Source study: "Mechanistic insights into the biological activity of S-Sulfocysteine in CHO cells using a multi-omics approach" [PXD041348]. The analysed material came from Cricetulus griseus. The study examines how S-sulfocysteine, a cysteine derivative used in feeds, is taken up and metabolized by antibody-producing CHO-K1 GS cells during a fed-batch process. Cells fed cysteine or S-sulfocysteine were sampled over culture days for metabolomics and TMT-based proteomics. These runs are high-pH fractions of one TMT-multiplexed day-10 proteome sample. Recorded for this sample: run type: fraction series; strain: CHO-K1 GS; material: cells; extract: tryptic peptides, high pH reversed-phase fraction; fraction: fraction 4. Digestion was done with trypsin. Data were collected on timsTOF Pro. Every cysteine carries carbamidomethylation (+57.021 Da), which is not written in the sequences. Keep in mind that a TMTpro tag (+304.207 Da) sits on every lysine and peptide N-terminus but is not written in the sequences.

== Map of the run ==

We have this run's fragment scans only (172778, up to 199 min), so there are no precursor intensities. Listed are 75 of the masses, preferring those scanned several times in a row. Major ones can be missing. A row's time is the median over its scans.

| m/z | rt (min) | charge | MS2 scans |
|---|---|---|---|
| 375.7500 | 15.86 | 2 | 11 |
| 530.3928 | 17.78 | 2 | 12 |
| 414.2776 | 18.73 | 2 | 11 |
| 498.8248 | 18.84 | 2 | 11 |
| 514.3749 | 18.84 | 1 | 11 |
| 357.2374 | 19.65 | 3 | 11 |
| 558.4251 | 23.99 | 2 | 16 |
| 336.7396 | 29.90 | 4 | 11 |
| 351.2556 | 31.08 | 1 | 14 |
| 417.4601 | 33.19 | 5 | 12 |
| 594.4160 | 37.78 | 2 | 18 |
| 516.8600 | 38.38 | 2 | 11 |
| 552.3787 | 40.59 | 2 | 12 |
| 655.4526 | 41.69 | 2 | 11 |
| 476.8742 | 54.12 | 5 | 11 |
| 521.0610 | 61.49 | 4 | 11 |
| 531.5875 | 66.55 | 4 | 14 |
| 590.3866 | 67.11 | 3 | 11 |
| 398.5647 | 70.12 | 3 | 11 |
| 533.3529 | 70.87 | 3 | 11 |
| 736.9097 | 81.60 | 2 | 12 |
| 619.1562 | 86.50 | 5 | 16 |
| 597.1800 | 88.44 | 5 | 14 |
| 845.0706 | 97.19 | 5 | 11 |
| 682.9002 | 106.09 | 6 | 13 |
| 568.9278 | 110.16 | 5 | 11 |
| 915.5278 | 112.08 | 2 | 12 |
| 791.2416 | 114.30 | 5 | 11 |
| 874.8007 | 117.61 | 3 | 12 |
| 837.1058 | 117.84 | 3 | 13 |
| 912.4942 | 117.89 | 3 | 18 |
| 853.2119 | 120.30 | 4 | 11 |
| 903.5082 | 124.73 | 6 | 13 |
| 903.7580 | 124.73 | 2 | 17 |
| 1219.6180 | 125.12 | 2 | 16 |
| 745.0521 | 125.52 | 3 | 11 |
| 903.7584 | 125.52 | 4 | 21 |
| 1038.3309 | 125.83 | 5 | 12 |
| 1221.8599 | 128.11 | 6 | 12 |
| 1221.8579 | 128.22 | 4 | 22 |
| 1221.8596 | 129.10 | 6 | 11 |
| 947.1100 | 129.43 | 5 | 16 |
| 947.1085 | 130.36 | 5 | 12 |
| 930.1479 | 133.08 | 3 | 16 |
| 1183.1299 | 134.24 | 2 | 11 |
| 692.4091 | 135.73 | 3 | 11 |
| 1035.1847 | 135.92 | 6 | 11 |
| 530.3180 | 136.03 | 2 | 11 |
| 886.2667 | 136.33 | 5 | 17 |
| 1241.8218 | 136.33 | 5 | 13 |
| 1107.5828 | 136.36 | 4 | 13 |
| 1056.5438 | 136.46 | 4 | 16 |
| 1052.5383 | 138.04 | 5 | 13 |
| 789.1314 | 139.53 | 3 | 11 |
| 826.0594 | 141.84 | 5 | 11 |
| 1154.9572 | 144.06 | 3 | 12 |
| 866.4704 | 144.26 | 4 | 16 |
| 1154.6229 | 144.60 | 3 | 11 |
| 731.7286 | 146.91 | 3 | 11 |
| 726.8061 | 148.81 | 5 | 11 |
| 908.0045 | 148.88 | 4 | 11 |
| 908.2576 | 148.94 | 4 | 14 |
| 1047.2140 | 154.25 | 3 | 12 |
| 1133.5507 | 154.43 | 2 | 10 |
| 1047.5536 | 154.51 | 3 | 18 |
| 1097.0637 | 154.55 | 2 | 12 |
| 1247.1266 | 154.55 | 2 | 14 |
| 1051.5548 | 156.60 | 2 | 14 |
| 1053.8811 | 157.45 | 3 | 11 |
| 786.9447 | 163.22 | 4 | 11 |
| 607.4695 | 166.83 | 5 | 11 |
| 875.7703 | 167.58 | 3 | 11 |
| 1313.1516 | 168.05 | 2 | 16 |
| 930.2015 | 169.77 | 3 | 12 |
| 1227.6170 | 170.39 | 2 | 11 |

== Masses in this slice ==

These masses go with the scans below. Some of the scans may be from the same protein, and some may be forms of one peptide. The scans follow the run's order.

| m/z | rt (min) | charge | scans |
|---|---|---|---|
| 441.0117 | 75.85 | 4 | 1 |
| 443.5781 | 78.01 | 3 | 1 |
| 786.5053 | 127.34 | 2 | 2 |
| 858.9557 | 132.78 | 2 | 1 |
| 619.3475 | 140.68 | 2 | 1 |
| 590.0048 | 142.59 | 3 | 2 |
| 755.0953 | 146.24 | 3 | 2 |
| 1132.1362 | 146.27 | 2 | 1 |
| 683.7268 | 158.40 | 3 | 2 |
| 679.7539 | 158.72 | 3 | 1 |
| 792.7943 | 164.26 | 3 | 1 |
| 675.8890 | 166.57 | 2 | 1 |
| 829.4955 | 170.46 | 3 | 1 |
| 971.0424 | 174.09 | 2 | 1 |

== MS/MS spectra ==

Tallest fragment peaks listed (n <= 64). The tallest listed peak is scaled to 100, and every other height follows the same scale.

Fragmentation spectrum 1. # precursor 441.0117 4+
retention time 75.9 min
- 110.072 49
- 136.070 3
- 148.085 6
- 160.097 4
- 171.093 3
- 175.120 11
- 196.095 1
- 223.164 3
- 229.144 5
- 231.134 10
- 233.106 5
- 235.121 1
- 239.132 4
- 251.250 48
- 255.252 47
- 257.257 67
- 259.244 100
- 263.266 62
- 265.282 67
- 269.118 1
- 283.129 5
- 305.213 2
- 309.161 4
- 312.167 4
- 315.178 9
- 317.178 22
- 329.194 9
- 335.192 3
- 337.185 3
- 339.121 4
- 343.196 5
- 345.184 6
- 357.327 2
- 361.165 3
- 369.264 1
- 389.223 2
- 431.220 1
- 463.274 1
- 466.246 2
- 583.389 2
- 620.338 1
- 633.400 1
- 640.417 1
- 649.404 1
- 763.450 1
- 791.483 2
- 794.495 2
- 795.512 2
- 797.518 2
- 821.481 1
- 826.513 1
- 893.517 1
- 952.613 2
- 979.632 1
Candidates, best first:
#1 KGWALMHPGR - 90%
From: Procollagen-lysine,2-oxoglutarate 5-dioxygenase 1 (Plod1, A0A9J7GPM7)
Fragment assignments: imm(H) at 110.072, y1 at 175.120, y3 at 329.194, y3-NH3 at 312.167, cleaved tag at 305.213, a3 at 952.613, y4 at 466.246, b1(2+) at 369.264

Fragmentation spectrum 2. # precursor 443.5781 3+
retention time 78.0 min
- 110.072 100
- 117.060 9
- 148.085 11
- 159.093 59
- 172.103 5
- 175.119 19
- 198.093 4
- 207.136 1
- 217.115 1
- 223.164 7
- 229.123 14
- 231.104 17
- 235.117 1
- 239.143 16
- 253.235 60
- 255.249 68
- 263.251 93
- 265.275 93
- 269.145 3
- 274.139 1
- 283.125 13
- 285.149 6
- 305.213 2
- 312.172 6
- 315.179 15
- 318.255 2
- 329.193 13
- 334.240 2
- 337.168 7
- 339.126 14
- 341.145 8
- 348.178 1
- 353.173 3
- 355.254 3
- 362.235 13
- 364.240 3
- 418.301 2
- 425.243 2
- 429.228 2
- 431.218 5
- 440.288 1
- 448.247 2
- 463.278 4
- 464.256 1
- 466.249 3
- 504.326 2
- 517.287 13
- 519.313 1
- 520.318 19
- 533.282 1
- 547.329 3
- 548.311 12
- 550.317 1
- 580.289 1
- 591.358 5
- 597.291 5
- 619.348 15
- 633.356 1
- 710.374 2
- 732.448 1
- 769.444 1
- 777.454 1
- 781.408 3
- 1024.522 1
Relative to scan 1, the neutral mass is about 432.31 Da lighter. Recurring here: that scan's y1, y3 and y4.
Candidates, best first:
#1 GWALMHPGR - 99%
From: Procollagen-lysine,2-oxoglutarate 5-dioxygenase 1 (Plod1, A0A9J7GPM7)
Fragment assignments: imm(H) at 110.072, imm(W) at 159.093, a2 at 520.318, y1 at 175.119, b3 at 619.348, y3 at 329.193, b1 at 362.235, b2 at 548.311, y3-NH3 at 312.172, y5 at 597.291, a3 at 591.358, y7 at 781.408, y4 at 466.249, a1 at 334.240, y6 at 710.374, cleaved tag at 305.213, b4 at 732.448

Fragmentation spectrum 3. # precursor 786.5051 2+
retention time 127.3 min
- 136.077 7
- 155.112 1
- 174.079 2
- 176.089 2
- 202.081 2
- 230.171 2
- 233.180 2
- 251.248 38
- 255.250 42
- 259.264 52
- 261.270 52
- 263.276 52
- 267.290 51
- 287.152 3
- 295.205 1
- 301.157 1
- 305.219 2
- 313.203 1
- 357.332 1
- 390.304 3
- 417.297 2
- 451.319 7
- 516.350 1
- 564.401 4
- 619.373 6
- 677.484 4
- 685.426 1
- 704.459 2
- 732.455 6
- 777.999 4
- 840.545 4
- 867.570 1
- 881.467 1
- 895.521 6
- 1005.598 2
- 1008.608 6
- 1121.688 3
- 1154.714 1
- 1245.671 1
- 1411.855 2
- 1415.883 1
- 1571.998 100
Candidates, best first:
#1 ISNIYLIK - 90%
From: Procollagen-lysine,2-oxoglutarate 5-dioxygenase 1 (Plod1, A0A9J7GPM7)
Fragment assignments: parent at 1571.998, imm(Y) at 136.077, y1 at 451.319, b6 at 1008.608, b3 at 619.373, b4 at 732.455, b5 at 895.521, y4 at 840.545, y3 at 677.484, y2 at 564.401, parent-NH3(2+) at 777.999, b7 at 1121.688, a1 at 390.304, a4 at 704.459, y7 at 1154.714

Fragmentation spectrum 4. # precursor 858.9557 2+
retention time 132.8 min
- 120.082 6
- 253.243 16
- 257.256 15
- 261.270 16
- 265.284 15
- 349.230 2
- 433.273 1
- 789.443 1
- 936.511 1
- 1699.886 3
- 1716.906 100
Candidates, best first:
#1 QQEVFMFLTNR - 90%
From: Procollagen-lysine,2-oxoglutarate 5-dioxygenase 1 (Plod1, A0A9J7GPM7)
Fragment assignments: parent at 1716.906, imm(F) at 120.082, b1 at 433.273, b4 at 789.443, b5 at 936.511

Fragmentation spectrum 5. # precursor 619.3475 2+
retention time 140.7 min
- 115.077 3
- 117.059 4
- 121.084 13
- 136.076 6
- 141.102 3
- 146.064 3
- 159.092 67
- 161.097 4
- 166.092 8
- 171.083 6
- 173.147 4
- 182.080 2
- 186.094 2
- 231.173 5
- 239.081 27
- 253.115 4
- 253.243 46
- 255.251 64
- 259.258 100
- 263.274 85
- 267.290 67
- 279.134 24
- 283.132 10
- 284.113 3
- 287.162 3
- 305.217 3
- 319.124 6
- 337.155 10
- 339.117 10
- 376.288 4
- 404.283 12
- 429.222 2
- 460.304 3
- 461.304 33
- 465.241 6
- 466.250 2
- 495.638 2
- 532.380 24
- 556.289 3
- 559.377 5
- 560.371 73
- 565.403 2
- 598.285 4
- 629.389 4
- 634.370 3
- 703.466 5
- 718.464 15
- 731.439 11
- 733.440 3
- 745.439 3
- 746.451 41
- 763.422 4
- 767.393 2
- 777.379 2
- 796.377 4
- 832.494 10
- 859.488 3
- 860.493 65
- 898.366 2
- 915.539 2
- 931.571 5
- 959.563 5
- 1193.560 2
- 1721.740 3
Candidates, best first:
#1 VGVWNVPY - 99%
From: Procollagen-lysine,2-oxoglutarate 5-dioxygenase 1 (Plod1, A0A9J7GPM7)
Fragment assignments: b3 at 560.371, imm(W) at 159.092, b5 at 860.493, b4 at 746.451, b2 at 461.304, a3 at 532.380, y2 at 279.134, b1 at 404.283, a5 at 832.494, imm(Y) at 136.076, b6 at 959.563, a6 at 931.571, a1 at 376.288, y1 at 182.080

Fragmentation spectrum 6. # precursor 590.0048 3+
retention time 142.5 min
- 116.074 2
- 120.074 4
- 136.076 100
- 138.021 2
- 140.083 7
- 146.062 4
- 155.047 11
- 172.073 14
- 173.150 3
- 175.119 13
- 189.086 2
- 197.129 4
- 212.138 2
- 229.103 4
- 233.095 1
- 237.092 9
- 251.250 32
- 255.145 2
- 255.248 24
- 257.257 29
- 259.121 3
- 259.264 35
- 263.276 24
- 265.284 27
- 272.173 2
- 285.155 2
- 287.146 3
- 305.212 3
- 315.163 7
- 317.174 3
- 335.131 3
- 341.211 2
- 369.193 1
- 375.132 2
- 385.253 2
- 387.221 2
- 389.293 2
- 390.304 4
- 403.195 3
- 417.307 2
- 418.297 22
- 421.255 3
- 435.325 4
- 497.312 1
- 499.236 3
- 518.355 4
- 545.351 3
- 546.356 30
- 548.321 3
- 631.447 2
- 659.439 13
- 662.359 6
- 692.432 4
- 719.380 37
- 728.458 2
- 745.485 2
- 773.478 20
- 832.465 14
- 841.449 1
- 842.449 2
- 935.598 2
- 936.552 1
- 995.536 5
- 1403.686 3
Candidates, best first:
#1 LQLNYLGNYIPR - 99%
From: Procollagen-lysine,2-oxoglutarate 5-dioxygenase 1 (Plod1, A0A9J7GPM7)
Fragment assignments: imm(Y) at 136.076, y6 at 719.380, b2 at 546.356, b1 at 418.297, b4 at 773.478, y7 at 832.465, internal-GN at 172.073, y1 at 175.119, b3 at 659.439, y5 at 662.359, y8 at 995.536, a1 at 390.304, a2 at 518.355, cleaved tag at 305.212, internal-GNY at 335.131, y4 at 548.321, internal-LGN at 285.155, y2 at 272.173, a4 at 745.485, y2-NH3 at 255.145, a3 at 631.447, y3 at 385.253, b5 at 936.552

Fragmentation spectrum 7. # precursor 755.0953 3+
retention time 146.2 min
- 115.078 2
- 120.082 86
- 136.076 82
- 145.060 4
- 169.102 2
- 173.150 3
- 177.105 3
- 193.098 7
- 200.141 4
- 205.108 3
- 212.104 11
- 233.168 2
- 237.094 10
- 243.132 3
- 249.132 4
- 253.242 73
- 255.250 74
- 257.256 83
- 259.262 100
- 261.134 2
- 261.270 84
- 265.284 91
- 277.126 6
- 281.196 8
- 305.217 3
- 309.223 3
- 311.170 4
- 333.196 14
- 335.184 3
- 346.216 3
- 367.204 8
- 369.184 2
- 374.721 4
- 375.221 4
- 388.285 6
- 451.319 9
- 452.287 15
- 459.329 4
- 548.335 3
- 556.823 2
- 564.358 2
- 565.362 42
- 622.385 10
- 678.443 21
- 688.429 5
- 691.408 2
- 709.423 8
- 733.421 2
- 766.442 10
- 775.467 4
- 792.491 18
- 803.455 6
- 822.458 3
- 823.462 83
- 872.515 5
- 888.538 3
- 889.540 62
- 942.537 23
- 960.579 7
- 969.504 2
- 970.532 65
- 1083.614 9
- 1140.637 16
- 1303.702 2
Candidates, best first:
#1 FLGSGGFIGYAPNLNK - 99%
From: Procollagen-lysine,2-oxoglutarate 5-dioxygenase 1 (Plod1, A0A9J7GPM7)
Fragment assignments: imm(F) at 120.082, b6 at 823.462, imm(Y) at 136.076, b7 at 970.532, y5 at 889.540, b2 at 565.362, a7 at 942.537, y3 at 678.443, y4 at 792.491, b9 at 1140.637, b1 at 452.287, internal-PN at 212.104, b5 at 766.442, b3 at 622.385, y1 at 451.319, b8 at 1083.614, b4 at 709.423, y6 at 960.579, y5-NH3 at 872.515, y4-NH3 at 775.467, internal-GS at 145.060, y2-NH3 at 548.335, b4-H2O at 691.408, b10 at 1303.702

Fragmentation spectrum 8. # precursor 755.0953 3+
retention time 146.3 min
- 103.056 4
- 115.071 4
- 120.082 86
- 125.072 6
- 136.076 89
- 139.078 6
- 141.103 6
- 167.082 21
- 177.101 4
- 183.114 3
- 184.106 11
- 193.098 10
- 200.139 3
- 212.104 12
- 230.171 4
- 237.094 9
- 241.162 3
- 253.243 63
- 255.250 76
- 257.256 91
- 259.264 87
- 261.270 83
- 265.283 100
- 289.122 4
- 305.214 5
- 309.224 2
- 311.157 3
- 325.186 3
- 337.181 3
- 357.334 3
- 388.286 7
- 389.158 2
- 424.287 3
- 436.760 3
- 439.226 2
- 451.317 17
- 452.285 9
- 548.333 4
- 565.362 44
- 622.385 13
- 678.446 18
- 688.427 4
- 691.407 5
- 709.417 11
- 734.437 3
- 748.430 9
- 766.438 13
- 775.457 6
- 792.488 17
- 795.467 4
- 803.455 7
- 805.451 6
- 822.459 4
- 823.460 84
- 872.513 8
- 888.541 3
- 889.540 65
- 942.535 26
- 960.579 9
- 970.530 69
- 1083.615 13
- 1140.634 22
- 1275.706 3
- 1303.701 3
Same precursor as scan 7 and at about the same time. Recurring here: that scan's b8, b9, b10, y1, y3, y4, y5 and y6.
Candidates, best first:
#1 FLGSGGFIGYAPNLNK - 99%
From: Procollagen-lysine,2-oxoglutarate 5-dioxygenase 1 (Plod1, A0A9J7GPM7)
Fragment assignments: imm(Y) at 136.076, imm(F) at 120.082, b6 at 823.460, b7 at 970.530, y5 at 889.540, b2 at 565.362, a7 at 942.535, b9 at 1140.634, y3 at 678.446, y1 at 451.317, y4 at 792.488, b8 at 1083.615, b5 at 766.438, b3 at 622.385, internal-PN at 212.104, internal-PN-CO at 184.106, b4 at 709.417, y6 at 960.579, b1 at 452.285, b5-H2O at 748.430, y5-NH3 at 872.513, b6-H2O at 805.451, y4-NH3 at 775.457, cleaved tag at 305.214, b4-H2O at 691.407, a6 at 795.467, y2-NH3 at 548.333, a10 at 1275.706, a1 at 424.287, internal-PNL at 325.186, y5-NH3(2+) at 436.760, b10 at 1303.701, internal-PNLN at 439.226

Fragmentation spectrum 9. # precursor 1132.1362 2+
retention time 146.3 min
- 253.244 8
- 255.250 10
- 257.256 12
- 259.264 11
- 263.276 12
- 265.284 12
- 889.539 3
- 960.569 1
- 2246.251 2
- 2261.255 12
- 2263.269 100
Candidates, best first:
#1 FLGSGGFIGYAPNLNK - 60%
#2 something else - 40%
From: Procollagen-lysine,2-oxoglutarate 5-dioxygenase 1 (Plod1, A0A9J7GPM7), if the peptide is right
Fragment assignments: parent at 2263.269, y5 at 889.539, y6 at 960.569

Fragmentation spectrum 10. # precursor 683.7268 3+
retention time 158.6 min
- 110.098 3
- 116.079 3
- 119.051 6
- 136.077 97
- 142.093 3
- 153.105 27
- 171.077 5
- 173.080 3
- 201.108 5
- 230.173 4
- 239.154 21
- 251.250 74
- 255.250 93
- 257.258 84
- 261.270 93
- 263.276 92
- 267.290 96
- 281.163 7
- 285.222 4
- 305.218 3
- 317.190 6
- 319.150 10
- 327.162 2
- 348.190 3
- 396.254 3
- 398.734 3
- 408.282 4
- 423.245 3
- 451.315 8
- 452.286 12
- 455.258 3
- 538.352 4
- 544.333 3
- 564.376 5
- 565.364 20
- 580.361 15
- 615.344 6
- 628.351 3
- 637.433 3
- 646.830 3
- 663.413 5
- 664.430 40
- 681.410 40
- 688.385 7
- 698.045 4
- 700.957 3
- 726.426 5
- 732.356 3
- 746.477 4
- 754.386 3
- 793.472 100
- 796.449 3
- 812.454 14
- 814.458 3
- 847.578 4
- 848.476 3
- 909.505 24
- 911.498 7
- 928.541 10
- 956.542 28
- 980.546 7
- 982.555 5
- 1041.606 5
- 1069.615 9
Candidates, best first:
#1 FLVEYIAPMTEK - 99%
From: Procollagen-lysine,2-oxoglutarate 5-dioxygenase 1 (Plod1, A0A9J7GPM7)
Fragment assignments: b4 at 793.472, imm(Y) at 136.077, y3 at 681.410, b3 at 664.430, b5 at 956.542, y5 at 909.505, b2 at 565.364, y2 at 580.361, y4 at 812.454, b1 at 452.286, a5 at 928.541, b6 at 1069.615, y1 at 451.315, y6 at 980.546, y5(2+) at 455.258, internal-YIA at 348.190

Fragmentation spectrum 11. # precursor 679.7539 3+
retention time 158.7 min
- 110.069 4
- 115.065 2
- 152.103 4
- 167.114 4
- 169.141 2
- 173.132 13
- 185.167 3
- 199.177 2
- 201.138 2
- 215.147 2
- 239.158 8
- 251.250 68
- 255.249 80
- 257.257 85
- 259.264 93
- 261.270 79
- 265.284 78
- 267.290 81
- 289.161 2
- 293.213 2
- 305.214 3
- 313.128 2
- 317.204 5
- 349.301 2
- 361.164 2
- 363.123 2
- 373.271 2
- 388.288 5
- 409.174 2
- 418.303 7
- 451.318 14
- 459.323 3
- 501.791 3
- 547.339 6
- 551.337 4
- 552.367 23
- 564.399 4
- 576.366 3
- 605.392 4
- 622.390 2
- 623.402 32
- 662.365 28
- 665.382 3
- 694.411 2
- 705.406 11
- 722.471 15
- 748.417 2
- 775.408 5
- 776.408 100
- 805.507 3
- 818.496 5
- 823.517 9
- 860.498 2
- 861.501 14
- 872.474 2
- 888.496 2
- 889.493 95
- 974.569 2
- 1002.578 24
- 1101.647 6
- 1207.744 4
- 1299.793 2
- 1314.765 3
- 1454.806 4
Candidates, best first:
#1 LEDNLLVLTVATK - 99%
From: Procollagen-lysine,2-oxoglutarate 5-dioxygenase 1 (Plod1, A0A9J7GPM7)
Fragment assignments: b4 at 776.408, b5 at 889.493, y3 at 623.402, b3 at 662.365, b6 at 1002.578, y2 at 552.367, y4 at 722.471, y1 at 451.318, a5 at 861.501, y5 at 823.517, b7 at 1101.647, b2 at 547.339, y3-H2O at 605.392, y5-H2O at 805.507, cleaved tag at 305.214, a4 at 748.417, b5-NH3 at 872.474

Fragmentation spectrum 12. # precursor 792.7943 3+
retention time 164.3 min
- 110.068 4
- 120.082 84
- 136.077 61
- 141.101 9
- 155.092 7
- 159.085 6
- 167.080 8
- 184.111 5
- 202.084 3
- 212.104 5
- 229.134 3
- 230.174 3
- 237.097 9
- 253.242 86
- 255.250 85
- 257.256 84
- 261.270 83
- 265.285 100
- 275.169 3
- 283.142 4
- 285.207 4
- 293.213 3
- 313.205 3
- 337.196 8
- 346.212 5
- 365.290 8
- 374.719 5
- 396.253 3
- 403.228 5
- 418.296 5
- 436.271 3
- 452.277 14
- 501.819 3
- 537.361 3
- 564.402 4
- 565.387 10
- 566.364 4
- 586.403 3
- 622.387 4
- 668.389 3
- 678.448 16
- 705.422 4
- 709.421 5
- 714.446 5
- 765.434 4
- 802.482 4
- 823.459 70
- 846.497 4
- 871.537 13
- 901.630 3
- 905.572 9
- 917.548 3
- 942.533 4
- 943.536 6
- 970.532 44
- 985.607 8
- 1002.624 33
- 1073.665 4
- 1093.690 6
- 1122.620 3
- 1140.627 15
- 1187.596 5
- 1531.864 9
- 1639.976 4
Against scan 7, the neutral mass is about 113.10 Da heavier. Recurring here: that scan's b1, b3, b4, b6, b7 and b9. Moved by the same mass: that scan's y1 to 564.402 (y2 here), y4 to 905.572 (y5 here), y5 to 1002.624 (y6 here), y6 to 1073.665 (y7 here).
Candidates, best first:
#1 FLGSGGFIGYAPNLNKL - 99%
From: Procollagen-lysine,2-oxoglutarate 5-dioxygenase 1 (Plod1, A0A9J7GPM7)
Fragment assignments: imm(F) at 120.082, b6 at 823.459, imm(Y) at 136.077, b7 at 970.532, y6 at 1002.624, y3 at 678.448, b9 at 1140.627, b1 at 452.277, y5 at 905.572, y6-NH3 at 985.607, b4 at 709.421, y2 at 564.402, b3 at 622.387, a7 at 942.533, y7 at 1073.665, internal-APN at 283.142, b9-H2O at 1122.620, y6(2+) at 501.819, internal-GSG at 202.084

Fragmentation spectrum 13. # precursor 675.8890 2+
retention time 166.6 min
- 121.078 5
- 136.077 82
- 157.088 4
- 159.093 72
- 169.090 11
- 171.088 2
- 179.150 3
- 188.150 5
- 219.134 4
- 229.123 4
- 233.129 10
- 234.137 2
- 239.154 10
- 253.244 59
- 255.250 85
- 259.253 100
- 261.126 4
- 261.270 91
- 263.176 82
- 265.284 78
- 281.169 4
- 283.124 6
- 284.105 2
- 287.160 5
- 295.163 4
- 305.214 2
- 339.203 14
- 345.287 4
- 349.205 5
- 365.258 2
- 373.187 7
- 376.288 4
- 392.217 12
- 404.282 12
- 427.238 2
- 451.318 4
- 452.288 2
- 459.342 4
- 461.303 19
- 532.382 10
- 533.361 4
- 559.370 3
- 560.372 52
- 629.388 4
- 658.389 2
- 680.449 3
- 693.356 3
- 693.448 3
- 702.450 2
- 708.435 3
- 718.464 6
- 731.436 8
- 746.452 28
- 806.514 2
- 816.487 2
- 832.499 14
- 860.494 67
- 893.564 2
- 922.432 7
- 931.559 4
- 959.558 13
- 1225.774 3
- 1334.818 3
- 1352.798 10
Against scan 5, this peptide measures about 113.08 Da heavier. Recurring here: scan 5's b1, b2, b3, b4, b5 and b6. Shifted by that mass: that scan's y1 to 295.163 (y2 here), y2 to 392.217 (y3 here).
Candidates, best first:
#1 VGVWNVPYI - 99%
From: Procollagen-lysine,2-oxoglutarate 5-dioxygenase 1 (Plod1, A0A9J7GPM7)
Fragment assignments: imm(Y) at 136.077, imm(W) at 159.093, b5 at 860.494, b3 at 560.372, b4 at 746.452, b2 at 461.303, a5 at 832.499, b6 at 959.558, b1 at 404.282, y3 at 392.217, a3 at 532.382, a1 at 376.288, y2 at 295.163, cleaved tag at 305.214

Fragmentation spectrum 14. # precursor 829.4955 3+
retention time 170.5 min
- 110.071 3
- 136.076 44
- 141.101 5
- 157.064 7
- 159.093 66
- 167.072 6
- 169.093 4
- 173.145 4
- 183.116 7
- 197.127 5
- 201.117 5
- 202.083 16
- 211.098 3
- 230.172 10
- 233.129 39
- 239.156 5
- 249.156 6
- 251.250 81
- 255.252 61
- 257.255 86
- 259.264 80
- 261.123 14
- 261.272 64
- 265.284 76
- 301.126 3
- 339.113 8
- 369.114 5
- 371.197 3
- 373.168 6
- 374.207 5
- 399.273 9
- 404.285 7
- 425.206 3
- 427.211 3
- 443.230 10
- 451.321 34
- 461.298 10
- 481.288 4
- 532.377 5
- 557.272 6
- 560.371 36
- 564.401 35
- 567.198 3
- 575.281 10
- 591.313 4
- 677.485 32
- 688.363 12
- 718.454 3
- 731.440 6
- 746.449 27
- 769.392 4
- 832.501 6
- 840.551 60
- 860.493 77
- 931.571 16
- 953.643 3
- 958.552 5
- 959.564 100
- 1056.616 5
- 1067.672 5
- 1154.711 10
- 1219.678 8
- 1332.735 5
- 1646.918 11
Against scan 3, the neutral mass is about 914.47 Da heavier. Shared peaks include scan 3's y1, y2, y3, y4 and y7. Shifted by that mass: scan 3's b4 to 1646.918 (b12 here).
Candidates, best first:
#1 VGVWNVPYISNIYLIK - 99%
From: Procollagen-lysine,2-oxoglutarate 5-dioxygenase 1 (Plod1, A0A9J7GPM7)
Fragment assignments: b6 at 959.564, b5 at 860.493, imm(W) at 159.093, y4 at 840.551, imm(Y) at 136.076, internal-PY-CO at 233.129, b3 at 560.371, y2 at 564.401, y1 at 451.321, y3 at 677.485, b4 at 746.449, internal-SN at 202.083, a6 at 931.571, internal-PY at 261.123, internal-PYISNI at 688.363, b12 at 1646.918, internal-PYISN at 575.281, b2 at 461.298, y7 at 1154.711, b8 at 1219.678, b1 at 404.285, a5 at 832.501, y6 at 1067.672, a3 at 532.377, internal-PYI at 374.207, b7 at 1056.616, internal-VP at 197.127, y5 at 953.643, a4 at 718.454

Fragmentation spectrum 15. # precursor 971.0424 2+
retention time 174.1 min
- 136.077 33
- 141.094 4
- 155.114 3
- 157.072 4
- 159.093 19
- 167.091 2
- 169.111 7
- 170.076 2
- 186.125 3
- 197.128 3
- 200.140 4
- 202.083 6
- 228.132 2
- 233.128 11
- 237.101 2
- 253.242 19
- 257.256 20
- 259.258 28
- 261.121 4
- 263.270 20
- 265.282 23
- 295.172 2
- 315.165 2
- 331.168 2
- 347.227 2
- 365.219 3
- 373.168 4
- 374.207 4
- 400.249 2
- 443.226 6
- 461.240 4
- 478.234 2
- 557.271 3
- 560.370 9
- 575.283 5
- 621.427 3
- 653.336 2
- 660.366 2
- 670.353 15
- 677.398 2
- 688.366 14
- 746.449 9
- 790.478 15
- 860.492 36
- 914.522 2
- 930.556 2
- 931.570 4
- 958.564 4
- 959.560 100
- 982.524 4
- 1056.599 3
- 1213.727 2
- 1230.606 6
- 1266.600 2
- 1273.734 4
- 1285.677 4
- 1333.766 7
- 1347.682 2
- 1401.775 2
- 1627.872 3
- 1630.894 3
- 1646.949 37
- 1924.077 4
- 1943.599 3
Against scan 14, this peptide measures about 545.39 Da lighter. Shared peaks include scan 14's b3, b4, b5 and b6.
Candidates, best first:
#1 VGVWNVPYISNIYL - 80%
#2 something else - 20%
From: Procollagen-lysine,2-oxoglutarate 5-dioxygenase 1 (Plod1, A0A9J7GPM7), if the peptide is right
Fragment assignments: b6 at 959.560, b5 at 860.492, imm(Y) at 136.077, imm(W) at 159.093, internal-PYISNI at 688.366, internal-PY-CO at 233.128, b4 at 746.449, b3 at 560.370, internal-SN at 202.083, internal-PYISN at 575.283, internal-PY at 261.121, a6 at 931.570, y8 at 982.524, internal-PYIS at 461.240, internal-NI-CO at 200.140, internal-PYI at 374.207, internal-VP at 197.128, internal-ISN at 315.165, b10-H2O at 1401.775, internal-NI at 228.132

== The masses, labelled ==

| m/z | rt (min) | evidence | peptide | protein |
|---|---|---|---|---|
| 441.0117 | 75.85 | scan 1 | KGWALMHPGR | Plod1 |
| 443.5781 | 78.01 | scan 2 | GWALMHPGR | Plod1 |
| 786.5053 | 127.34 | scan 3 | ISNIYLIK | Plod1 |
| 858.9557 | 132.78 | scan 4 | QQEVFMFLTNR | Plod1 |
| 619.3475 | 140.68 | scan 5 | VGVWNVPY | Plod1 |
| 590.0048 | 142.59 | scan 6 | LQLNYLGNYIPR | Plod1 |
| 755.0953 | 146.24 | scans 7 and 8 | FLGSGGFIGYAPNLNK | Plod1 |
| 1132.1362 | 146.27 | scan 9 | FLGSGGFIGYAPNLNK (uncertain) | Plod1, if the peptide is right |
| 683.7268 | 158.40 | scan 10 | FLVEYIAPMTEK | Plod1 |
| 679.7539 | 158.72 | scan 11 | LEDNLLVLTVATK | Plod1 |
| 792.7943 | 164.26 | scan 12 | FLGSGGFIGYAPNLNKL | Plod1 |
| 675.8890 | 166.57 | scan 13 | VGVWNVPYI | Plod1 |
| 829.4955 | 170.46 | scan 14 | VGVWNVPYISNIYLIK | Plod1 |
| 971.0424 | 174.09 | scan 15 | VGVWNVPYISNIYL (uncertain) | Plod1, if the peptide is right |

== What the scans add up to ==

- Scans 1, 2, 3, 4, 5, 6, 7, 8, 10, 11, 12, 13 and 14: 12 peptides of Procollagen-lysine,2-oxoglutarate 5-dioxygenase 1 (Plod1, A0A9J7GPM7). These scans cover residues 24-36, 151-167, 255-266, 450-465, 496-506, 622-633 and 701-710 of its 734 residues. Scans 9 and 15 may belong here too.